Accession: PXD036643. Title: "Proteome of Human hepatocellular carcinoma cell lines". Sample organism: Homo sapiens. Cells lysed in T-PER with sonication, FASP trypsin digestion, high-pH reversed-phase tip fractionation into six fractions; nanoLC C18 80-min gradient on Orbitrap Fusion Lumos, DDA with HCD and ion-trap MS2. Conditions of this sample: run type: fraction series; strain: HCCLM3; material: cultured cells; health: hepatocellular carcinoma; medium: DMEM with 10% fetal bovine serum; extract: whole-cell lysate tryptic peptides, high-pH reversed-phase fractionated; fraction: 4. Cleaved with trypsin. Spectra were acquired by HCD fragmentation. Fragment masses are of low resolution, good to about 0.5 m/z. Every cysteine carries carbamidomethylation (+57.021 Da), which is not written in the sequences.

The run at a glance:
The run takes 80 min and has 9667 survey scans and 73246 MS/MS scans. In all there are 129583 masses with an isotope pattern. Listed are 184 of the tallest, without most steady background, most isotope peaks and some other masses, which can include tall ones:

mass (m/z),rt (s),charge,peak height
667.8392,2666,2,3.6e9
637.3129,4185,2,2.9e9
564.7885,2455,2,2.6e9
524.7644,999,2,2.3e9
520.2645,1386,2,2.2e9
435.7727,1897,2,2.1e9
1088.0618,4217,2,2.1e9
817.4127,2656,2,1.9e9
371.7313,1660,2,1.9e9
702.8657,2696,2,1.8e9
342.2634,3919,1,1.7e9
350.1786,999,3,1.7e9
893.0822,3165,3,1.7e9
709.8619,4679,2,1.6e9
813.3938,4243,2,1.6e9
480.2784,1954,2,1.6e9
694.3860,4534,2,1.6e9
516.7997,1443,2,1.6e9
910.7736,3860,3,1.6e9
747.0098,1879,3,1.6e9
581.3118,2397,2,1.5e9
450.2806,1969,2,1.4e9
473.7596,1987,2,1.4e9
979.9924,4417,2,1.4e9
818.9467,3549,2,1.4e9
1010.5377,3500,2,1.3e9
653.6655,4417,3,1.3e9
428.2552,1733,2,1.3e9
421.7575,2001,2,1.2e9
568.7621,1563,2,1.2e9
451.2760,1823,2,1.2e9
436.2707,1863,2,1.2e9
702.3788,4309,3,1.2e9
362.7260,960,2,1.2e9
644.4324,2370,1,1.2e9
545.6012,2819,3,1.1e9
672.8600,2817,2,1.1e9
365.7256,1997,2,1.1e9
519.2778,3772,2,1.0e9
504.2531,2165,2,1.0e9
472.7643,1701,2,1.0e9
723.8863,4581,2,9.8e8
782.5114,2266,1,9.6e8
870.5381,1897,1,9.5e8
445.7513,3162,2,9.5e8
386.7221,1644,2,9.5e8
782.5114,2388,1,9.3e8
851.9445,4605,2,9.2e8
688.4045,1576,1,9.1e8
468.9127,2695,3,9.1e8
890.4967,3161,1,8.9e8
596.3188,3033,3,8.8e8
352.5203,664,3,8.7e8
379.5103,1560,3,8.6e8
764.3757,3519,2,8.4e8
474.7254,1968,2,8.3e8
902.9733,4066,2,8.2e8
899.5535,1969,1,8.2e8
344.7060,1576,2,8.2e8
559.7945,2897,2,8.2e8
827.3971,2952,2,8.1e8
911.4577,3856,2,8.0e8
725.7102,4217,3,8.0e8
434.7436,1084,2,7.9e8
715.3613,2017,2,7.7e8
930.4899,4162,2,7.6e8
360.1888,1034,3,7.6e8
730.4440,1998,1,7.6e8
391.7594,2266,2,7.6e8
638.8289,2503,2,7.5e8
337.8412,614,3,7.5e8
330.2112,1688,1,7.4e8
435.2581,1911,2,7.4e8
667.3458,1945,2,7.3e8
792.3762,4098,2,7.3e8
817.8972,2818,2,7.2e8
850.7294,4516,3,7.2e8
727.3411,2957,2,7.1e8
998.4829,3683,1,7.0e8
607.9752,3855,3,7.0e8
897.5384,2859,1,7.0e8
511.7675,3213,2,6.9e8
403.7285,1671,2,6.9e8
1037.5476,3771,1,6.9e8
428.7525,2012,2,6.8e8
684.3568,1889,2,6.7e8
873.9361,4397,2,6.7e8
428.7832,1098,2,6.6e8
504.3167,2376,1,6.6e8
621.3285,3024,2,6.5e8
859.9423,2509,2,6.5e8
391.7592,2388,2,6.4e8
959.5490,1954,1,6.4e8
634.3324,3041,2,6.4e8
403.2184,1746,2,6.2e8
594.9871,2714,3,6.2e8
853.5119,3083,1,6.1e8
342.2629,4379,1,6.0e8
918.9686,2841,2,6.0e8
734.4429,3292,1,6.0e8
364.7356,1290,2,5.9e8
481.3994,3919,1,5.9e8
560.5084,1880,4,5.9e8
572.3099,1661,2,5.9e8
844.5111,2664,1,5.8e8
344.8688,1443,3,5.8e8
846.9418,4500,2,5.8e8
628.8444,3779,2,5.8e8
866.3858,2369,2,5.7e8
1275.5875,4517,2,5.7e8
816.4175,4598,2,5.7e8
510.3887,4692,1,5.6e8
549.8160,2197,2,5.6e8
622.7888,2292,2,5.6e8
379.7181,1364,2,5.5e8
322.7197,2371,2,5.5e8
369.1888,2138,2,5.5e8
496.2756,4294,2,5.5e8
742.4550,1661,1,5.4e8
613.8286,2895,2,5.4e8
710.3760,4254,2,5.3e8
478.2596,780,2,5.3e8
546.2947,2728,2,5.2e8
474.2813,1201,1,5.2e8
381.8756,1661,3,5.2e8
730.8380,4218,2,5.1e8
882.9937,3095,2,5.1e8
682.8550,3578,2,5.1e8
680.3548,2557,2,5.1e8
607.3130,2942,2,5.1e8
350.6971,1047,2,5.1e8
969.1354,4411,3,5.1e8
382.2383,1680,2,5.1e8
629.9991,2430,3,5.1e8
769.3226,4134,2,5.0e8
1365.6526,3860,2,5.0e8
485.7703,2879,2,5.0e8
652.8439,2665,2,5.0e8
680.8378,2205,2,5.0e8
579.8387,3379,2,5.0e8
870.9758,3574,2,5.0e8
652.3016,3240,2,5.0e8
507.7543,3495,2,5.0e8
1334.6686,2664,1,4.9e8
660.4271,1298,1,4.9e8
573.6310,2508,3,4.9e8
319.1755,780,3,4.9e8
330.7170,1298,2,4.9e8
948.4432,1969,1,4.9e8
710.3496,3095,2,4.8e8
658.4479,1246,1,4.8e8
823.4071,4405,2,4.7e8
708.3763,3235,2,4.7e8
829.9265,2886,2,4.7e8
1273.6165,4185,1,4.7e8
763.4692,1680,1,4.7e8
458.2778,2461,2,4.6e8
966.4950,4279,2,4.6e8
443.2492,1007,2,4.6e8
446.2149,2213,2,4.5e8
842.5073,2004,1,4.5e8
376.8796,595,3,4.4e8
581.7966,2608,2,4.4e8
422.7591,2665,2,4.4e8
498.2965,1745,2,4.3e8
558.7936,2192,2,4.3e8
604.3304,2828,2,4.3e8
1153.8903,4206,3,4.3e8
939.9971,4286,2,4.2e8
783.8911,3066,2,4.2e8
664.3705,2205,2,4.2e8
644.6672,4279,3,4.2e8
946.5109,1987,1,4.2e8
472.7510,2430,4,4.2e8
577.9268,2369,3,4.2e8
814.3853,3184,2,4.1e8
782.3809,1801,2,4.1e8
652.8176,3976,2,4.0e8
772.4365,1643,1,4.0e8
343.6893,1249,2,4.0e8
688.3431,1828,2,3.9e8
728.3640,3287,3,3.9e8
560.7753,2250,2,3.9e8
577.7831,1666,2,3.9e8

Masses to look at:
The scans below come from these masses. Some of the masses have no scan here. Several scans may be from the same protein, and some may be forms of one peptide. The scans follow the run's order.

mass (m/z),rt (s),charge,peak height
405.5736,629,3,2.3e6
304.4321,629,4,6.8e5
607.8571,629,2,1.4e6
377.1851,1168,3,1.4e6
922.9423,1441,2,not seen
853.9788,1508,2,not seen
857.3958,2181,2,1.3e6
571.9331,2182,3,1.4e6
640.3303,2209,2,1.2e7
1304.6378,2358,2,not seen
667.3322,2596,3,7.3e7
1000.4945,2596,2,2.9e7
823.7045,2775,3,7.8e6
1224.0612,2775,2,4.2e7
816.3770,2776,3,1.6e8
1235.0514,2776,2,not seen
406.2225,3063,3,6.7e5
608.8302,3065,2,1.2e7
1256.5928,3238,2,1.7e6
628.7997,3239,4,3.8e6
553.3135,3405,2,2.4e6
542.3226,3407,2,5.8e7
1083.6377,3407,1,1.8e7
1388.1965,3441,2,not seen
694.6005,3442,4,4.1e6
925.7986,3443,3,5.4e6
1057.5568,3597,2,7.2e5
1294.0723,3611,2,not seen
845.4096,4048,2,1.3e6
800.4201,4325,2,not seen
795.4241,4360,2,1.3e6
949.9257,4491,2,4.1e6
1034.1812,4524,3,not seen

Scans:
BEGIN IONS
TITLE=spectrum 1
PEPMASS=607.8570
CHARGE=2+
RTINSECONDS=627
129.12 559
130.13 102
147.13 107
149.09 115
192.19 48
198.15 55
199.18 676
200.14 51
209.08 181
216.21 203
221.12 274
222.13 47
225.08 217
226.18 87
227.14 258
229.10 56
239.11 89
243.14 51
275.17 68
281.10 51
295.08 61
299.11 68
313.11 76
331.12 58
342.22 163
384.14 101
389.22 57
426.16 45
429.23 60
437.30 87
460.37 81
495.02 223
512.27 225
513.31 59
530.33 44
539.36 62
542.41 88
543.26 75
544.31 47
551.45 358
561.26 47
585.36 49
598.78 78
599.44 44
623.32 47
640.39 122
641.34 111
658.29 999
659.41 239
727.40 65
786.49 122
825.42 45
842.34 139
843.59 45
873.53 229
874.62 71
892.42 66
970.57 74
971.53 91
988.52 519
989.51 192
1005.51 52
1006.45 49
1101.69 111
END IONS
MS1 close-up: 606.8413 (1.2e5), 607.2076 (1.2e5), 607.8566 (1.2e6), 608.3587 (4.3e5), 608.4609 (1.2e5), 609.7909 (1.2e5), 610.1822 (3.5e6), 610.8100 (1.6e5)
Peak labels:
147.13  y1
275.17  y2
389.22  y3
460.37  y4
561.26  y5
281.10  y5++
658.29  y6
786.49  y7
873.53  y8
437.30  y8++
988.52  y9
495.02  y9++
1101.69  y10
551.45  y10++
227.14  b2
342.22  b3
429.23  b4
129.12  y1-H2O
640.39  y6-H2O
970.57  y9-H2O
971.53  y9-NH3
542.41  y10-H2O++
209.08  b2-H2O
539.36  b5-H2O
199.18  a2
727.40  a7
659.41  y6 13C
874.62  y8 13C
989.51  y9 13C
Candidate peptides:
- ILDSKPTANKK	0.99
From: Coronin-1C (CORO1C, Q9ULV4)

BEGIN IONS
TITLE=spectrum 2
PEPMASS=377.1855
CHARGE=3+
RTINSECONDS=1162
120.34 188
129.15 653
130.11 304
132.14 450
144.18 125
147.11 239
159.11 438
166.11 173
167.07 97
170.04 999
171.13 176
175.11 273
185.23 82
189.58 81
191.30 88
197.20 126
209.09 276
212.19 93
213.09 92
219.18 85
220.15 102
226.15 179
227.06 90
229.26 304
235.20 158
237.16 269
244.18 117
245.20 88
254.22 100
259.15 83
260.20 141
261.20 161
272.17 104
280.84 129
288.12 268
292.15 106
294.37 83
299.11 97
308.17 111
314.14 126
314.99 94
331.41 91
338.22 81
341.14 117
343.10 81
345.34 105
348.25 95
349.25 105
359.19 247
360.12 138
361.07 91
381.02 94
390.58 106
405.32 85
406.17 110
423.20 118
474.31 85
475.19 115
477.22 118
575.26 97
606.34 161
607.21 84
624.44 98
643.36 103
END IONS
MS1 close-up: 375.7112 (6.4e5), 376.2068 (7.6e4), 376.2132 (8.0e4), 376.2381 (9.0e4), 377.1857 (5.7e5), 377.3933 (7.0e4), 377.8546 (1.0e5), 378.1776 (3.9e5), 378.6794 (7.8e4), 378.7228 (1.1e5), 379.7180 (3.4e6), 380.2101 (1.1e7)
Peak labels: none
Candidate peptides: unknown

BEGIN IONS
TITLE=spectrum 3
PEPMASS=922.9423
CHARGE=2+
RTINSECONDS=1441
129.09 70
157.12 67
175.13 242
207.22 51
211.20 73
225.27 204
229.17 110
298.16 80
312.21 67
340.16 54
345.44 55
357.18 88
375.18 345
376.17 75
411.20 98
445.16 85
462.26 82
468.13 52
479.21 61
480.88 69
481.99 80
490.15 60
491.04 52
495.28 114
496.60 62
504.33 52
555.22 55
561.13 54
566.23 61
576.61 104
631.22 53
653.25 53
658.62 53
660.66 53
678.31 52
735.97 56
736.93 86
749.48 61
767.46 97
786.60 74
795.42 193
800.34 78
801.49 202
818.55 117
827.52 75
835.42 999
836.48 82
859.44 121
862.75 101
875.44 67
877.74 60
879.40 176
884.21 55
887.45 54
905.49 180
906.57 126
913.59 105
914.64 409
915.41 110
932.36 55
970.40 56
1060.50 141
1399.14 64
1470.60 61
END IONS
Peak labels:
175.13  y1
375.18  y3
490.15  y4
913.59  y8
970.40  y9
875.44  b7
932.36  b8
1060.50  b9
1470.60  b13
157.12  y1-H2O
357.18  y3-H2O
631.22  y6-NH3
767.46  y7-H2O
129.09  a1
376.17  y3 13C
Candidate peptides:
- RLVACFQGQHGTDAER	0.90
From: Rho GTPase-activating protein 17 (ARHGAP17, Q68EM7)

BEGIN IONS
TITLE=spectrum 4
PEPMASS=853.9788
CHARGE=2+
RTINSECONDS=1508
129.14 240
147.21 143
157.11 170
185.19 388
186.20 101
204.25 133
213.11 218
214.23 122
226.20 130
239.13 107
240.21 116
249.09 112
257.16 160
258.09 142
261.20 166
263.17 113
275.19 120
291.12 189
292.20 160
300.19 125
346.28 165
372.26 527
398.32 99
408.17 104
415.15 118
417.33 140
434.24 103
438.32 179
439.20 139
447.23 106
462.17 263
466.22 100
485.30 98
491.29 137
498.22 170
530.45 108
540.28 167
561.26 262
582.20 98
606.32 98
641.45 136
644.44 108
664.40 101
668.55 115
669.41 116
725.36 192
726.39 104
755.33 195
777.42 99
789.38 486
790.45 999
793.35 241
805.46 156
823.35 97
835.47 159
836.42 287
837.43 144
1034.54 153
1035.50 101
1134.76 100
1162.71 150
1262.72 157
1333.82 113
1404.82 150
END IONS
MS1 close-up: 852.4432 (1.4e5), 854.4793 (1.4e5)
Peak labels:
147.21  y1
275.19  y2
346.28  y3
417.33  y4
213.11  b2
498.22  b4
805.46  b7
1034.54  b9
1162.71  b10
257.16  y2-H2O
185.19  a2
664.40  a6
777.42  a7
1262.72  a11
1035.50  b9 13C
Candidate peptides:
- VIERPPLTQQQAAQK	0.90
From: Nucleolar protein 8 (NOL8, Q76FK4)

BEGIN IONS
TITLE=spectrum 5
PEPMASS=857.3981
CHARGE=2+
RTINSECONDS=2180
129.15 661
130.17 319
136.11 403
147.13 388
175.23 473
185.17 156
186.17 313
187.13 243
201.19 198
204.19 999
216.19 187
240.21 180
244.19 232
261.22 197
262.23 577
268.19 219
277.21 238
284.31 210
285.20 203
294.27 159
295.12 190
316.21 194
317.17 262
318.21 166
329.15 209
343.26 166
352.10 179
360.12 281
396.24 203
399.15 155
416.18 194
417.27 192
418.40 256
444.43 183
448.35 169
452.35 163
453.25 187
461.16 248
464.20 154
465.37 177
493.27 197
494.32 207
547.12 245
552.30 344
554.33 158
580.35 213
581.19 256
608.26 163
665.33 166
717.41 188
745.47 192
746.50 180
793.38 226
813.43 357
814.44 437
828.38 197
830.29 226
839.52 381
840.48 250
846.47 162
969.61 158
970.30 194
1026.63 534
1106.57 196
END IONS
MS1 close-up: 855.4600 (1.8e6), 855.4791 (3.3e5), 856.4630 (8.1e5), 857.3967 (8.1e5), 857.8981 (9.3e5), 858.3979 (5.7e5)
Peak labels:
147.13  y1
204.19  y2
317.17  y3
418.40  y4
547.12  y5
969.61  y9
1106.57  y10
461.16  b4
608.26  b5
745.47  b6
846.47  b7
129.15  y1-H2O
186.17  y2-H2O
201.19  b2-H2O
329.15  b3-H2O
828.38  b7-H2O
580.35  a5
717.41  a6
136.11  imm(Y)
Candidate peptides:
- MSQNFHTSYAETLGK	0.99
From: Microtubule-actin cross-linking factor 1, isoforms 1/2/3/4/5 (MACF1, Q9UPN3)

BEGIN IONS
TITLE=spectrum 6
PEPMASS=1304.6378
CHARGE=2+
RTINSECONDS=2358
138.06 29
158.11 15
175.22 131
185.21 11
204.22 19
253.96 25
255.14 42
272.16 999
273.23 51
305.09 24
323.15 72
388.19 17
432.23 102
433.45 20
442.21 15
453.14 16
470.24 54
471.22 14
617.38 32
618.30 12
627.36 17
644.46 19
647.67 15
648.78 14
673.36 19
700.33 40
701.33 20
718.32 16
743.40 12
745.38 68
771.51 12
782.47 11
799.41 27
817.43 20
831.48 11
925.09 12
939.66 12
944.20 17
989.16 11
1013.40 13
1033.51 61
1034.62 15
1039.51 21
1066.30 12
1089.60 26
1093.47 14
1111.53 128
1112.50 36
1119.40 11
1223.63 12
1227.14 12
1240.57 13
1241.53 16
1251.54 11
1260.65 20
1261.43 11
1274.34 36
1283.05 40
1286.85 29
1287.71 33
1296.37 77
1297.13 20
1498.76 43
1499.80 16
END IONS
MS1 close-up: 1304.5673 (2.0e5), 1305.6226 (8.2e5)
Peak labels: none
Candidate peptides: unknown

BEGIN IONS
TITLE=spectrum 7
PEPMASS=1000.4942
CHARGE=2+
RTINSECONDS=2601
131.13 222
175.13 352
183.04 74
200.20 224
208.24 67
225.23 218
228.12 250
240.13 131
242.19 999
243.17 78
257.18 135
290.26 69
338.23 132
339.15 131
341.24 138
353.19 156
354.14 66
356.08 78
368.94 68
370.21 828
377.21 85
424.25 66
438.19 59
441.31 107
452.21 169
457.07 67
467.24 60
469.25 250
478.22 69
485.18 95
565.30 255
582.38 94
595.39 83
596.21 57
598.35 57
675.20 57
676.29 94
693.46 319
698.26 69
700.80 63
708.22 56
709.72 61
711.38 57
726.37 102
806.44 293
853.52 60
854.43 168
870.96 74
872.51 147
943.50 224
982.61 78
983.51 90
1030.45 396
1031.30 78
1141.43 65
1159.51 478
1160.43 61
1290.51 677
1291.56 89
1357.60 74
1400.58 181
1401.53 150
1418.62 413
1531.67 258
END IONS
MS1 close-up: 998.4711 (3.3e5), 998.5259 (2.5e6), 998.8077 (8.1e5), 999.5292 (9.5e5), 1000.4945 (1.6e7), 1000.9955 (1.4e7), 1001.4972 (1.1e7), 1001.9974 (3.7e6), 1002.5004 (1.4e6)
Peak labels:
175.13  y1
290.26  y2
377.21  y3
478.22  y4
806.44  y7
943.50  y8
1030.45  y9
1159.51  y10
1290.51  y11
1418.62  y12
1531.67  y13
242.19  b2
370.21  b3
469.25  b4
582.38  b5
676.29  y6-NH3
1141.43  y10-H2O
1400.58  y12-H2O
700.80  y12-H2O++
870.96  y15-H2O++
225.23  b2-NH3
353.19  b3-NH3
452.21  b4-NH3
441.31  a4
565.30  y5 or b5-NH3
693.46  y6 or b6-NH3
1031.30  y9 13C
1160.43  y10 13C
1291.56  y11 13C
1401.53  y12-H2O 13C
Candidate peptides:
- LQQVLQMESHIQSTSDR	0.99
From: Importin subunit beta-1 (KPNB1, Q14974)

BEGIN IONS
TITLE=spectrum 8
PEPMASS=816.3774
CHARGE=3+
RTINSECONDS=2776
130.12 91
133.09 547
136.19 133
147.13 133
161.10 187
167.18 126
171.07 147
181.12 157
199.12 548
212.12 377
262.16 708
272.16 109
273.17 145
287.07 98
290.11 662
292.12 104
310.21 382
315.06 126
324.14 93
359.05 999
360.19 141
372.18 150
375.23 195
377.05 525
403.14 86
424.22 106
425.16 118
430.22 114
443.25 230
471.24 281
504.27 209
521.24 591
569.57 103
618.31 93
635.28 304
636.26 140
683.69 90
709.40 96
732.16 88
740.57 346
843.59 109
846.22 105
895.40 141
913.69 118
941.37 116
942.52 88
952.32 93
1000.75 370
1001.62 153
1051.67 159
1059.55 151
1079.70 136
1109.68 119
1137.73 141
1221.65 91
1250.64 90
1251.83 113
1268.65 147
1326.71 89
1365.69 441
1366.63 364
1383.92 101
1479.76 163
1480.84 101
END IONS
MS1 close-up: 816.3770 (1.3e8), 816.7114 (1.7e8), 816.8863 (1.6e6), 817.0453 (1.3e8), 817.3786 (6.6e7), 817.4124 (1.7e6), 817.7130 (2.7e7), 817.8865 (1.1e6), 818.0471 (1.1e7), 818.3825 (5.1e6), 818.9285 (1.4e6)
Peak labels:
147.13  y1
310.21  y2
424.22  y3
521.24  y4
635.28  y5
1059.55  y9
843.59  y14++
952.32  y16++
1000.75  y17++
1079.70  y19++
290.11  b2
377.05  b3
130.12  y1-NH3
292.12  y2-H2O
504.27  y4-NH3
618.31  y5-NH3
1326.71  y11-NH3
272.16  b2-H2O
359.05  b3-H2O
430.22  b4-H2O
133.09  a1
262.16  a2
136.19  imm(Y)
360.19  b3-H2O 13C
636.26  y5 13C
Candidate peptides:
- CESAPGCGVWQRPVIDNPNYK	0.99
From: Calnexin (CANX, P27824)

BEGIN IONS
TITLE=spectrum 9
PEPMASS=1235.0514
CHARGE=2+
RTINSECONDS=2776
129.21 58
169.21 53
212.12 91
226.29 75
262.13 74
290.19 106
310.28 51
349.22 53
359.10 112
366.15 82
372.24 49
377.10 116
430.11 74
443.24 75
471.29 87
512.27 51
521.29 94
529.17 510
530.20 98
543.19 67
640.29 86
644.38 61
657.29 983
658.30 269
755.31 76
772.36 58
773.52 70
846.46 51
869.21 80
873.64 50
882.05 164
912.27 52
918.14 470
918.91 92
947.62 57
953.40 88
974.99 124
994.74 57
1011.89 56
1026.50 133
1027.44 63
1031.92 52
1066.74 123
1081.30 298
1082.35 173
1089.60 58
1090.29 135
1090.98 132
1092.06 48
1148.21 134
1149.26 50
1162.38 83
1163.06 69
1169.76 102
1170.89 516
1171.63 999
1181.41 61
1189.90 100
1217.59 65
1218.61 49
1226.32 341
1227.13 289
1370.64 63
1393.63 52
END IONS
Peak labels:
310.28  y2
521.29  y4
772.36  y6
1081.30  y9
1090.98  y19++
290.19  b2
377.10  b3
974.99  b17++
129.21  y1-H2O
755.31  y6-NH3
359.10  b3-H2O
430.11  b4-H2O
1370.64  b12-H2O
262.13  a2
349.22  a3
918.14  b9 or b16++
1226.32  precursor-H2O++
1082.35  y9 13C
Candidate peptides:
- CESAPGCGVWQRPVIDNPNYK and a sodium ion in place of a proton (+21.982 Da), position not fixed by the fragments	0.40
From: Calnexin (CANX, P27824), if the peptide is right

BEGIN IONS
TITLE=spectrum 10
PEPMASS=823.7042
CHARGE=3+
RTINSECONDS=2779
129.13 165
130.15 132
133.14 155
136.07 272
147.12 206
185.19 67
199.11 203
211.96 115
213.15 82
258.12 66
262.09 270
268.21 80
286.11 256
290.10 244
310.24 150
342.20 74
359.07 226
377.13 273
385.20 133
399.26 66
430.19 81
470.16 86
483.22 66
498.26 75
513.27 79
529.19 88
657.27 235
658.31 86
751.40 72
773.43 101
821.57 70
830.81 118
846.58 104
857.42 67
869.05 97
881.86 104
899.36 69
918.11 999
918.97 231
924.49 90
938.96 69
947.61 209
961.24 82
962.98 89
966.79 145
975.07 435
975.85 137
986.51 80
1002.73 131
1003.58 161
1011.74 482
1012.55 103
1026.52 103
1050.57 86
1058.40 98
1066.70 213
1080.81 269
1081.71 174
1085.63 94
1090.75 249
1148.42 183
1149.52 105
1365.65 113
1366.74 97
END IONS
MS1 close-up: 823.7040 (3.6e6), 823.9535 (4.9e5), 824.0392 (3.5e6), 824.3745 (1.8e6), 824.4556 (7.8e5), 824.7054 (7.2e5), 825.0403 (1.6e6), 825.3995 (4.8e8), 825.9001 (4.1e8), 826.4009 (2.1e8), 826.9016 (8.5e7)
Relative to scan 8, this peptide measures about 21.98 Da heavier. Shared peaks include scan 8's b2, b3, y1 and y2. Moved by the same mass, divided by the ion's charge: scan 8's y16++ to 962.98, y17++ to 1011.74, y19++ to 1090.75.
Peak labels:
147.12  y1
310.24  y2
1365.65  y11
962.98  y16++
1011.74  y17++
1090.75  y19++
290.10  b2
377.13  b3
918.11  b16++
975.07  b17++
1080.81  b19++
129.13  y1-H2O
359.07  b3-H2O
430.19  b4-H2O
133.14  a1
262.09  a2
136.07  imm(Y)
1366.74  y11 13C
Candidate peptides:
- CESAPGCGVWQRPVIDNPNYK + a sodium ion in place of a proton (+21.982 Da) (site open)	0.90
From: Calnexin (CANX, P27824)

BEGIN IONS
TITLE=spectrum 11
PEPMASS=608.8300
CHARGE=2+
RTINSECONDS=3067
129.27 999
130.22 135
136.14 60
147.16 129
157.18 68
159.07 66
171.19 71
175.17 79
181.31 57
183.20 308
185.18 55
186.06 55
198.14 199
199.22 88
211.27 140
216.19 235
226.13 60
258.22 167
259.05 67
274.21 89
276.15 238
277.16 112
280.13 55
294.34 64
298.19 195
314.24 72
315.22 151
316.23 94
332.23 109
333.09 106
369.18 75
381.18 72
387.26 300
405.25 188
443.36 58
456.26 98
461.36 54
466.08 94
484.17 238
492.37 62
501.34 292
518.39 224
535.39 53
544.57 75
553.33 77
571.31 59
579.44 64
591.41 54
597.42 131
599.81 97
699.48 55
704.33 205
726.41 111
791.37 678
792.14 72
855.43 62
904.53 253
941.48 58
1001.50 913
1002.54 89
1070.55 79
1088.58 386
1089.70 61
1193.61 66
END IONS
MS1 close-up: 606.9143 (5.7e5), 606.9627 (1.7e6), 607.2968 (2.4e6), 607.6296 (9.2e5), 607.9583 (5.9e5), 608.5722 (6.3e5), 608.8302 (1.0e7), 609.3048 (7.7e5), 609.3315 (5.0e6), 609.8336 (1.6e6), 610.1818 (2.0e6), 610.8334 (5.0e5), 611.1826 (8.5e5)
Peak labels:
147.16  y1
276.15  y2
405.25  y3
518.39  y4
704.33  y5
791.37  y6
904.53  y7
1001.50  y8
1088.58  y9
216.19  b2
699.48  b6
941.48  b8
129.27  y1-H2O
258.22  y2-H2O
198.14  b2-H2O
387.26  y3-H2O or y6-H2O++
501.34  y8++ or y4-NH3
599.81  precursor-H2O++
159.07  imm(W)
1002.54  y8 13C
1089.70  y9 13C
Candidate peptides:
- KSPLSWIEEK	0.99
From: Biliverdin reductase A (BLVRA, P53004)

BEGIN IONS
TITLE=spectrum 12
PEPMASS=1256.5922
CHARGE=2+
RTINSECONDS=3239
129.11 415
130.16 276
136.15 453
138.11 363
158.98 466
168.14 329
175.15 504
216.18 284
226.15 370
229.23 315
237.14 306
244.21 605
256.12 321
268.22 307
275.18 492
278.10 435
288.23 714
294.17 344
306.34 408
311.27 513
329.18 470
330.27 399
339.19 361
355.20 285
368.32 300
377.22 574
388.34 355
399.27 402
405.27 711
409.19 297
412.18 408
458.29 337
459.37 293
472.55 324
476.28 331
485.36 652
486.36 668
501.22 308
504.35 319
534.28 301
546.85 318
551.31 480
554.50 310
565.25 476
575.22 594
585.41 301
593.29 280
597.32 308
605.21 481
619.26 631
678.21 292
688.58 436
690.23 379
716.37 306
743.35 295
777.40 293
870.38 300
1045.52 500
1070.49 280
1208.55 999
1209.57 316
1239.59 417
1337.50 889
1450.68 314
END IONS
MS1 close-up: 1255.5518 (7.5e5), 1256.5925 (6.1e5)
Peak labels:
175.15  y1
399.27  y3
585.41  y5
743.35  y7
1045.52  y11
1208.55  y12
1337.50  y13
1450.68  y14
1070.49  y21++
777.40  b7
256.12  b2-H2O
355.20  b3-H2O
565.25  b5-H2O
136.15  imm(Y)
1209.57  y12 13C
Candidate peptides:
- WSVPLGHVDAIEYGSSAGTGEHSR	0.90
From: Rho guanine nucleotide exchange factor 10 (ARHGEF10, O15013)

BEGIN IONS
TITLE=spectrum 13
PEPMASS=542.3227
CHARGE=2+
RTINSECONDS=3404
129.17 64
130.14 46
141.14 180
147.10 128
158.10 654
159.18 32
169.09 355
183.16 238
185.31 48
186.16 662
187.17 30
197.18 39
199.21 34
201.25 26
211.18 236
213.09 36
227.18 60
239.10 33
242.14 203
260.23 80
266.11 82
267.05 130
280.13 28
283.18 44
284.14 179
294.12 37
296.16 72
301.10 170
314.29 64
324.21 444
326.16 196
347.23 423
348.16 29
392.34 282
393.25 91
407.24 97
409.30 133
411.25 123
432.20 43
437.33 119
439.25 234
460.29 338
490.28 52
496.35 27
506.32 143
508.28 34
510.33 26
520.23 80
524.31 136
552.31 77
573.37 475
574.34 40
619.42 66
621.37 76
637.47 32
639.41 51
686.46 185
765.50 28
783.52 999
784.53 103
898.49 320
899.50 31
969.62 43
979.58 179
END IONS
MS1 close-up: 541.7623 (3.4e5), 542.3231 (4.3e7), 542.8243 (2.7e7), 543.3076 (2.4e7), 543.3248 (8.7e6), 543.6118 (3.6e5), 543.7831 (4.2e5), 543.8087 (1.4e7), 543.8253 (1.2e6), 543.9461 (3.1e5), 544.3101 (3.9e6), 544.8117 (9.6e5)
Peak labels:
147.10  y1
260.23  y2
347.23  y3
460.29  y4
573.37  y5
686.46  y6
783.52  y7
392.34  y7++
898.49  y8
969.62  y9
186.16  b2
301.10  b3
129.17  y1-H2O
242.14  y2-H2O
765.50  y7-H2O
169.09  b2-NH3
283.18  b3-H2O
284.14  b3-NH3
158.10  a2
574.34  y5 13C
784.53  y7 13C
899.50  y8 13C
Candidate peptides:
- NADPILISLK	0.99
From: Coronin-1C (CORO1C, Q9ULV4)

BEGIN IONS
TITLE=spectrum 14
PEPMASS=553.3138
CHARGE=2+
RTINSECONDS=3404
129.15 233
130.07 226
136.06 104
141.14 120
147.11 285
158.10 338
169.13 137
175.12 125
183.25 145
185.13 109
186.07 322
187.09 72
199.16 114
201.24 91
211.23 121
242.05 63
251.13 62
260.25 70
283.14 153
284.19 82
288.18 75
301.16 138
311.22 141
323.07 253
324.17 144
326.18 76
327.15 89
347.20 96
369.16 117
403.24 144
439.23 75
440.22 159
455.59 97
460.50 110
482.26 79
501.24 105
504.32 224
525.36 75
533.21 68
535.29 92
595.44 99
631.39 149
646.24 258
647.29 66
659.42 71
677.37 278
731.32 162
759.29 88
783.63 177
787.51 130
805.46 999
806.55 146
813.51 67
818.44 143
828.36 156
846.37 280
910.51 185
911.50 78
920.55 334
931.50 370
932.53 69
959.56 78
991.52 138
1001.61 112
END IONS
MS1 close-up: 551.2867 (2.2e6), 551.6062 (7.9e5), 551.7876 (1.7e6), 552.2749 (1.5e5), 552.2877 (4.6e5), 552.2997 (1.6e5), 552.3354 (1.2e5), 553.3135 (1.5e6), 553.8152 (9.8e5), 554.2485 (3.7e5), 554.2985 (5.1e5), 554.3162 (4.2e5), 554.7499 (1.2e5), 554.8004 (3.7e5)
Relative to scan 13, this peptide measures about 21.98 Da heavier. Shared peaks include that scan's b2, y1, y2, y3 and y7. Shifted by that mass: scan 13's b3 to 323.07, y8 to 920.55, y9 to 991.52.
Peak labels:
147.11  y1
260.25  y2
347.20  y3
783.63  y7
920.55  y8
991.52  y9
186.07  b2
323.07  b3
533.21  b5
646.24  b6
759.29  b7
846.37  b8
959.56  b9
129.15  y1-H2O
169.13  b2-NH3
828.36  b8-H2O
158.10  a2
818.44  a8
931.50  a9
647.29  b6 13C
Candidate peptides:
- NADPILISLK with a sodium ion in place of a proton (+21.982 Da) (unlocalised)	0.90
From: Coronin-1C (CORO1C, Q9ULV4)

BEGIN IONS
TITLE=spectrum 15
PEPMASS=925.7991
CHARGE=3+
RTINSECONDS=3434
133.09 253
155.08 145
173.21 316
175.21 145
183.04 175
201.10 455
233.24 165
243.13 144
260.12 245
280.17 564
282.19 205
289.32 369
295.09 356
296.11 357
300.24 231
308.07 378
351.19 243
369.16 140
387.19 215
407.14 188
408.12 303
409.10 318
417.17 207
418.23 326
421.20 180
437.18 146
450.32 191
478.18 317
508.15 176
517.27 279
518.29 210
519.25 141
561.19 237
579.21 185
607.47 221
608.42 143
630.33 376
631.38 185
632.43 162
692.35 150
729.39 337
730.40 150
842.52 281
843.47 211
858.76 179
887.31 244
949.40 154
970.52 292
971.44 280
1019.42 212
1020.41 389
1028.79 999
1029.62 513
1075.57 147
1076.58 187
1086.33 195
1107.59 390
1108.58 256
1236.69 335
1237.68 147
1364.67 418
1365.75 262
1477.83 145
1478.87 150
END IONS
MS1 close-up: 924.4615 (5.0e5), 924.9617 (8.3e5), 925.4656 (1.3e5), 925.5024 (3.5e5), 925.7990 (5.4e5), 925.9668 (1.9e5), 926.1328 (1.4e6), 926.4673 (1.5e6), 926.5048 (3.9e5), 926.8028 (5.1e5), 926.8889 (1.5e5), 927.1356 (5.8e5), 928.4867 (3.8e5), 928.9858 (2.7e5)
Peak labels:
175.21  y1
289.32  y3
418.23  y4
517.27  y5
630.33  y6
729.39  y7
842.52  y8
970.52  y9
1107.59  y10
1236.69  y11
1364.67  y12
1477.83  y13
858.76  y15++
887.31  y16++
1028.79  y19++
201.10  b2
300.24  b3
183.04  b2-H2O
282.19  b3-H2O
173.21  a2
692.35  a6
631.38  y6 13C
730.40  y7 13C
1108.58  y10 13C
1237.68  y11 13C
1365.75  y12 13C
1478.87  y13 13C
Candidate peptides:
- EAVCFIPGEGHTLQEHQIVLVEGGR	0.99
From: Small ribosomal subunit protein uS12m (MRPS12, O15235)

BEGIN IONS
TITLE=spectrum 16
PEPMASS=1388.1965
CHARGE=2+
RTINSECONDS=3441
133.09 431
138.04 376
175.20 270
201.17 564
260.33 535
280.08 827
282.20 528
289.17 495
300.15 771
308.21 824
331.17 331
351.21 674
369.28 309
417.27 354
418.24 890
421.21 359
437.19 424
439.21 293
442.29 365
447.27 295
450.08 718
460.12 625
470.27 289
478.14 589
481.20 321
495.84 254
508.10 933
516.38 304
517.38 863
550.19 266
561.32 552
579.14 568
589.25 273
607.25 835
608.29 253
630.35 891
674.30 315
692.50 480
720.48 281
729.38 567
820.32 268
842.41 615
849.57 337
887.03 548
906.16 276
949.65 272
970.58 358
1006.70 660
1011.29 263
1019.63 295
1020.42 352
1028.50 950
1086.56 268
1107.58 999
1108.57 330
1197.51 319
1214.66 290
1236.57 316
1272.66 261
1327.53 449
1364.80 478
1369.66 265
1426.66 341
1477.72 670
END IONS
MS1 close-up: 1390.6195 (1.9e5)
Same neutral mass as scan 15, at another charge and at about the same time. Shared peaks include that scan's y8, y9, y10, y11, y12, y13, y16++ and y19++.
Peak labels:
175.20  y1
289.17  y3
418.24  y4
517.38  y5
630.35  y6
729.38  y7
842.41  y8
970.58  y9
1107.58  y10
1236.57  y11
1364.80  y12
1477.72  y13
887.03  y16++
1028.50  y19++
201.17  b2
300.15  b3
460.12  b4
607.25  b5
720.48  b6
1197.51  b11
1272.66  b23++
1019.63  y19-H2O++
282.20  b3-H2O
589.25  b5-H2O
608.29  b5 13C
1108.57  y10 13C
Candidate peptides:
- EAVCFIPGEGHTLQEHQIVLVEGGR	0.99
From: Small ribosomal subunit protein uS12m (MRPS12, O15235)

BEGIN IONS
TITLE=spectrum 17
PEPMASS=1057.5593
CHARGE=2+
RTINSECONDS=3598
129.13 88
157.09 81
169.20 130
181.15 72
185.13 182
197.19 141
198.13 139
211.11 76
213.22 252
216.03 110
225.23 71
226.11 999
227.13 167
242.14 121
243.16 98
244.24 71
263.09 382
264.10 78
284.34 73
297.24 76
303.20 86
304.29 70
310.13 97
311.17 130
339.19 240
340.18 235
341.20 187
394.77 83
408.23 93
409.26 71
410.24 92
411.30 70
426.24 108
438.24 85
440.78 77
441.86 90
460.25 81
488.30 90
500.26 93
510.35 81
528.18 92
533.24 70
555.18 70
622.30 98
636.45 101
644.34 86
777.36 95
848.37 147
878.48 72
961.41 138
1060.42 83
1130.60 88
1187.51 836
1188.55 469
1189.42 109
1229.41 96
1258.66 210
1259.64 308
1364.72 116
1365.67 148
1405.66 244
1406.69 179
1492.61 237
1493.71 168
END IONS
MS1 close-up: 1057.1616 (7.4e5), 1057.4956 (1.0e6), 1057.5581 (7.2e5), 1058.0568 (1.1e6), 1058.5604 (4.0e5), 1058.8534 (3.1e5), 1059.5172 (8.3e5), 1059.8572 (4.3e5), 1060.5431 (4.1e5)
Peak labels:
303.20  y2
777.36  y6
848.37  y7
961.41  y8
1187.51  y10
1258.66  y11
1405.66  y12
1492.61  y13
213.22  b2
284.34  b3
622.30  b6
129.13  y1-H2O
185.13  a2
1188.55  y10 13C
1493.71  y13 13C
Candidate peptides:
- VLAPQISFAPEIASEEERK	0.99
From: Ribosyldihydronicotinamide dehydrogenase [quinone] (NQO2, P16083)

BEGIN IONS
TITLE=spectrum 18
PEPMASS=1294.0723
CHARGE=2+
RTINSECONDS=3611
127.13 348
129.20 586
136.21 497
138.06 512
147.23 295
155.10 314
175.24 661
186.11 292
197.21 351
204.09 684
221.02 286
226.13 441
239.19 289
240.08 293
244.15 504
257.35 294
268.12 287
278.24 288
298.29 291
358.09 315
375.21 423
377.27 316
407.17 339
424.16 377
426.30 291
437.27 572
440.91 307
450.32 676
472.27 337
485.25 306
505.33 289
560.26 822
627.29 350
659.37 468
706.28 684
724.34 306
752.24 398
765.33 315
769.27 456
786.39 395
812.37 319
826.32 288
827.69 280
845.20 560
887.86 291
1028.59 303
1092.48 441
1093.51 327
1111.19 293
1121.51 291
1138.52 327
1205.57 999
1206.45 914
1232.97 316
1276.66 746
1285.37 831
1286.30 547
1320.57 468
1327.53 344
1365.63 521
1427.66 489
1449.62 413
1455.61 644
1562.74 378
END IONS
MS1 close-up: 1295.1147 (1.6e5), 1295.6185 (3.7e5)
Peak labels:
175.24  y1
375.21  y3
560.26  y5
659.37  y6
1092.48  y9
1205.57  y10
1320.57  y11
1449.62  y12
1562.74  y13
472.27  b4
769.27  b6
1138.52  b9
239.19  b2-H2O
240.08  b2-NH3
752.24  b6-NH3
1121.51  b9-NH3
1285.37  precursor-H2O++
1093.51  y9 13C
1206.45  y10 13C
Candidate peptides:
- QQNTCHQQLEDLCSWVGQAER	0.99
From: Microtubule-actin cross-linking factor 1, isoforms 1/2/3/4/5 (MACF1, Q9UPN3)

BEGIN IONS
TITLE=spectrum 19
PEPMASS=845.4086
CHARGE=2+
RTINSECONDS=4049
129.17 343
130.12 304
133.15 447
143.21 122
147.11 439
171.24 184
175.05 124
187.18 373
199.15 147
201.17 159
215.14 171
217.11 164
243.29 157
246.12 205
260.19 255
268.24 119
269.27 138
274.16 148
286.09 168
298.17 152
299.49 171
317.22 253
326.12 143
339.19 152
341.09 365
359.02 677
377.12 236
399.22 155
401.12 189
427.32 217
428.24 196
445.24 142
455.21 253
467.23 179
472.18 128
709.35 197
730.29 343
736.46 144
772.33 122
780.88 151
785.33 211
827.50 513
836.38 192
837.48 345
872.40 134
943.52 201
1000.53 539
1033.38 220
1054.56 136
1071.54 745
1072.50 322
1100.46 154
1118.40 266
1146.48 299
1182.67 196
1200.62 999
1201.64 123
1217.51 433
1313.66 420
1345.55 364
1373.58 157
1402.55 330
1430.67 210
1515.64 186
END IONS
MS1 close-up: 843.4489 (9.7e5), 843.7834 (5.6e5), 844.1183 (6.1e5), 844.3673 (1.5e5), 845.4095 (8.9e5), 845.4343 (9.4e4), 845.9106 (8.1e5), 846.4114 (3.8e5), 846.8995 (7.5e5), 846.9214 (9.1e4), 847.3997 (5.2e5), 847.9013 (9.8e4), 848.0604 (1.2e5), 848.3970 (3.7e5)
Peak labels: none
Candidate peptides: none found

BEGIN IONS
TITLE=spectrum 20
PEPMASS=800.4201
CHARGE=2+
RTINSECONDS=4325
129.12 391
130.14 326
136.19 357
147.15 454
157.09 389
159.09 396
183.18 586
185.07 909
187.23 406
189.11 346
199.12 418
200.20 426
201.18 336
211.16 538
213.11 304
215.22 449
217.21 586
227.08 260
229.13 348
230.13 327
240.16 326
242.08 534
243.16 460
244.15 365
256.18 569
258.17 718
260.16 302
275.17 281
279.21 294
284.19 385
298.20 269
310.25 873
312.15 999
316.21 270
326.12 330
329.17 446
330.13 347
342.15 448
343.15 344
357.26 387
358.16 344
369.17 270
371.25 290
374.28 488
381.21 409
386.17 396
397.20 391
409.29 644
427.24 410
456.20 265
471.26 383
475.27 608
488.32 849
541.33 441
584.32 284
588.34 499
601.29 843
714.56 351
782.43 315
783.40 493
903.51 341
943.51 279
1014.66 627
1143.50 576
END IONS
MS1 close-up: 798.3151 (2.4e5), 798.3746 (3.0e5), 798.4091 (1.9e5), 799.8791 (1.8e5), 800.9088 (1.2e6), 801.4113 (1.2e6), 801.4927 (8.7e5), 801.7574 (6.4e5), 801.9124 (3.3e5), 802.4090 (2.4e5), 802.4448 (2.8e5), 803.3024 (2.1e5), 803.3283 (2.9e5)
Peak labels:
147.15  y1
275.17  y2
475.27  y4
588.34  y5
903.51  y7
185.07  b2
256.18  b3
584.32  b6
129.12  y1-H2O
157.09  a2
159.09  imm(W)
Candidate peptides:
- LAAAQELWELAEQK	0.99
From: Biliverdin reductase A (BLVRA, P53004)

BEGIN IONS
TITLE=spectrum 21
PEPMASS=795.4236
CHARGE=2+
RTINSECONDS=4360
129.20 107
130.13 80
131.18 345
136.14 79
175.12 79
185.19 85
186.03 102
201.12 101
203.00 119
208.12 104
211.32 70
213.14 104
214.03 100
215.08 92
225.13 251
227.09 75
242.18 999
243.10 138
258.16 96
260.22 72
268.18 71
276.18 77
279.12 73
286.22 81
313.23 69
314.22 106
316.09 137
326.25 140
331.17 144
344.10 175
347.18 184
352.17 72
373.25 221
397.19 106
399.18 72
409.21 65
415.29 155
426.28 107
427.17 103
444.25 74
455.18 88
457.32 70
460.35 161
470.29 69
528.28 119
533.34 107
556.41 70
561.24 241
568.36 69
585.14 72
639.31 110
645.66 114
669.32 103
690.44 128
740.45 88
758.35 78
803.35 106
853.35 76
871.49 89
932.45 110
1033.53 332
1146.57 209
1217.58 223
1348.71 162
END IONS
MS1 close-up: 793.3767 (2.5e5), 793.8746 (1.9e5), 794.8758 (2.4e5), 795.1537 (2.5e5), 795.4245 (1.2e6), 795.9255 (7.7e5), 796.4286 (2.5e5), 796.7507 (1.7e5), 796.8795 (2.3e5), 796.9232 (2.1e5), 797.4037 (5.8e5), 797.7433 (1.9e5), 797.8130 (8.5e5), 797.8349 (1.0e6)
Peak labels:
276.18  y2
347.18  y3
460.35  y4
561.24  y5
690.44  y6
803.35  y7
932.45  y8
1033.53  y9
1146.57  y10
1217.58  y11
1348.71  y12
242.18  b2
373.25  b3
444.25  b4
129.20  y1-H2O
258.16  y2-H2O
225.13  b2-NH3
426.28  b4-H2O
Candidate peptides:
- LQMALTELETLAEK	0.99
From: Rho guanine nucleotide exchange factor 10 (ARHGEF10, O15013)

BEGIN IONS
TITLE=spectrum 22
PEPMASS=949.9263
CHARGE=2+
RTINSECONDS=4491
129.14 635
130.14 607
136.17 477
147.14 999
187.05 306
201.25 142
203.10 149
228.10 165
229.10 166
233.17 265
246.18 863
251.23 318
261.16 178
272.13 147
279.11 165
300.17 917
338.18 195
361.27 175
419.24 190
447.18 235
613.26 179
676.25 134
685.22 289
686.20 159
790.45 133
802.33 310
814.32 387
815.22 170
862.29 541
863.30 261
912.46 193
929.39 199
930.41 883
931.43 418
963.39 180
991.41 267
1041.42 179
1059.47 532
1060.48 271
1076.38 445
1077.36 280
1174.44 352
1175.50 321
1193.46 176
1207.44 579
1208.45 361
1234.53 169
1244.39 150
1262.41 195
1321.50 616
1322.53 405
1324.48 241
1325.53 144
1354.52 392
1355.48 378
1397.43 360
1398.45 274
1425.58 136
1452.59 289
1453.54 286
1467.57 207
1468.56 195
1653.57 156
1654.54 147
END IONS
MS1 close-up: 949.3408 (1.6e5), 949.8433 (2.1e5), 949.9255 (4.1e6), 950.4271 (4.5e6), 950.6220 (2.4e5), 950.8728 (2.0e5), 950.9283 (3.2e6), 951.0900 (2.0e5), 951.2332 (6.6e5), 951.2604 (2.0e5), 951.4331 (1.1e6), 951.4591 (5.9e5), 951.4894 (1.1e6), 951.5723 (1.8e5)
Peak labels:
147.14  y1
246.18  y2
361.27  y3
1059.47  y9
1174.44  y10
1321.50  y11
1452.59  y12
187.05  b2
300.17  b3
447.18  b4
991.41  b8
1262.41  b11
1425.58  b12
1653.57  b14
129.14  y1-H2O
228.10  y2-H2O
229.10  y2-NH3
1041.42  y9-H2O
1244.39  b11-H2O
272.13  a3
419.24  a4
963.39  a8
1234.53  a11
136.17  imm(Y)
1060.48  y9 13C
1322.53  y11 13C
1453.54  y12 13C
1654.54  b14 13C
Candidate peptides:
- ADIFMFDEPSSYLDVK and a sodium ion in place of a proton (+21.982 Da), position not fixed by the fragments	0.90
From: ATP-binding cassette sub-family E member 1 (ABCE1, P61221)

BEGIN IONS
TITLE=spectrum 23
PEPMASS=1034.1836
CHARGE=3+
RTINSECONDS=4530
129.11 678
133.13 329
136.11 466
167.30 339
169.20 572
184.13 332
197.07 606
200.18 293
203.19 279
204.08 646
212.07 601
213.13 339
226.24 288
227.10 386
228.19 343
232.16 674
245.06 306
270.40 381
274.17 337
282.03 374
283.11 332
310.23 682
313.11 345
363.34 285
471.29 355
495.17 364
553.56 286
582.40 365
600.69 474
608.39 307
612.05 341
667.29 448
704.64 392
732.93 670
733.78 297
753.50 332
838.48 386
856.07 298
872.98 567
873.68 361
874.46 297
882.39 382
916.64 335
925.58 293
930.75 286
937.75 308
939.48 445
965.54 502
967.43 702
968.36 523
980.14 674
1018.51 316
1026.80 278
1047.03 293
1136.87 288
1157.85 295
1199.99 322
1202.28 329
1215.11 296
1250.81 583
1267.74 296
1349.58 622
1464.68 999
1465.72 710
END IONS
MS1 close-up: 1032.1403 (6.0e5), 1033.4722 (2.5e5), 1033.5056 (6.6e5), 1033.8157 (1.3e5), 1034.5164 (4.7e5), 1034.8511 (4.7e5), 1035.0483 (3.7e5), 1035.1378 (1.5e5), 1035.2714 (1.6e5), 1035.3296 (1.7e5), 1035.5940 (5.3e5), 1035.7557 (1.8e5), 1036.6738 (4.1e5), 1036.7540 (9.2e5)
Peak labels: none
Candidate peptides: no confident match

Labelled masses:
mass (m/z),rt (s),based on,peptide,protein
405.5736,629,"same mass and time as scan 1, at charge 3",ILDSKPTANKK,CORO1C
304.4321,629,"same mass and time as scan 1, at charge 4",ILDSKPTANKK,CORO1C
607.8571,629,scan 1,ILDSKPTANKK,CORO1C
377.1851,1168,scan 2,unknown,-
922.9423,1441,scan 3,RLVACFQGQHGTDAER,ARHGAP17
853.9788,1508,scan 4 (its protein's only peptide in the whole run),VIERPPLTQQQAAQK,NOL8 (rests on one peptide)
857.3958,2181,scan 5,MSQNFHTSYAETLGK,MACF1
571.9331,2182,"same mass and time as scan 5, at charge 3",MSQNFHTSYAETLGK,MACF1
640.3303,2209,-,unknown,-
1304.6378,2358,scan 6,unknown,-
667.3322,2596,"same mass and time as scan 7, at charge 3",LQQVLQMESHIQSTSDR,KPNB1
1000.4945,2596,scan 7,LQQVLQMESHIQSTSDR,KPNB1
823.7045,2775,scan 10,CESAPGCGVWQRPVIDNPNYK with a sodium ion in place of a proton (+21.982 Da); the site is not settled,CANX
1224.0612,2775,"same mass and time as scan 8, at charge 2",CESAPGCGVWQRPVIDNPNYK,CANX
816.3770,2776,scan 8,CESAPGCGVWQRPVIDNPNYK,CANX
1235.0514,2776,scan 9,"CESAPGCGVWQRPVIDNPNYK and a sodium ion in place of a proton (+21.982 Da), position not fixed by the fragments (only a guess)","CANX, if the peptide is right"
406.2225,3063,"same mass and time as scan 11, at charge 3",KSPLSWIEEK,BLVRA
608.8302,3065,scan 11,KSPLSWIEEK,BLVRA
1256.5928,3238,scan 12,WSVPLGHVDAIEYGSSAGTGEHSR,ARHGEF10
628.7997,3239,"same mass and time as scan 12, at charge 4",WSVPLGHVDAIEYGSSAGTGEHSR,ARHGEF10
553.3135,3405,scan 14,NADPILISLK with a sodium ion in place of a proton (+21.982 Da) (unlocalised),CORO1C
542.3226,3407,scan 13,NADPILISLK,CORO1C
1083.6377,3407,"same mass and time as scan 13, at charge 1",NADPILISLK,CORO1C
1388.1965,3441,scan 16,EAVCFIPGEGHTLQEHQIVLVEGGR,MRPS12
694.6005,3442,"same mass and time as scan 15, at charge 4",EAVCFIPGEGHTLQEHQIVLVEGGR,MRPS12
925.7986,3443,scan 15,EAVCFIPGEGHTLQEHQIVLVEGGR,MRPS12
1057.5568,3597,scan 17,VLAPQISFAPEIASEEERK,NQO2
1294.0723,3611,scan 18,QQNTCHQQLEDLCSWVGQAER,MACF1
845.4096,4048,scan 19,unknown,-
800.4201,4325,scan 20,LAAAQELWELAEQK,BLVRA
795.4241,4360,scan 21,LQMALTELETLAEK,ARHGEF10
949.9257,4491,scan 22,ADIFMFDEPSSYLDVK + a sodium ion in place of a proton (+21.982 Da) (site open),ABCE1
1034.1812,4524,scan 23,unknown,-

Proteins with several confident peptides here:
- Scans 1, 13 and 14: 2 peptides of Coronin-1C (CORO1C, Q9ULV4). These scans cover residues 382-391 and 409-419 of its 474 residues.
- Scans 5 and 18: 2 peptides of Microtubule-actin cross-linking factor 1, isoforms 1/2/3/4/5 (MACF1, Q9UPN3). These scans cover residues 646-660 and 3615-3635 of its 7388 residues.
- Scans 11 and 20: 2 peptides of Biliverdin reductase A (BLVRA, P53004). These scans cover residues 104-117 and 210-219 of its 296 residues.
- Scans 12 and 21: 2 peptides of Rho guanine nucleotide exchange factor 10 (ARHGEF10, O15013). These scans cover residues 591-604 and 698-721 of its 1369 residues.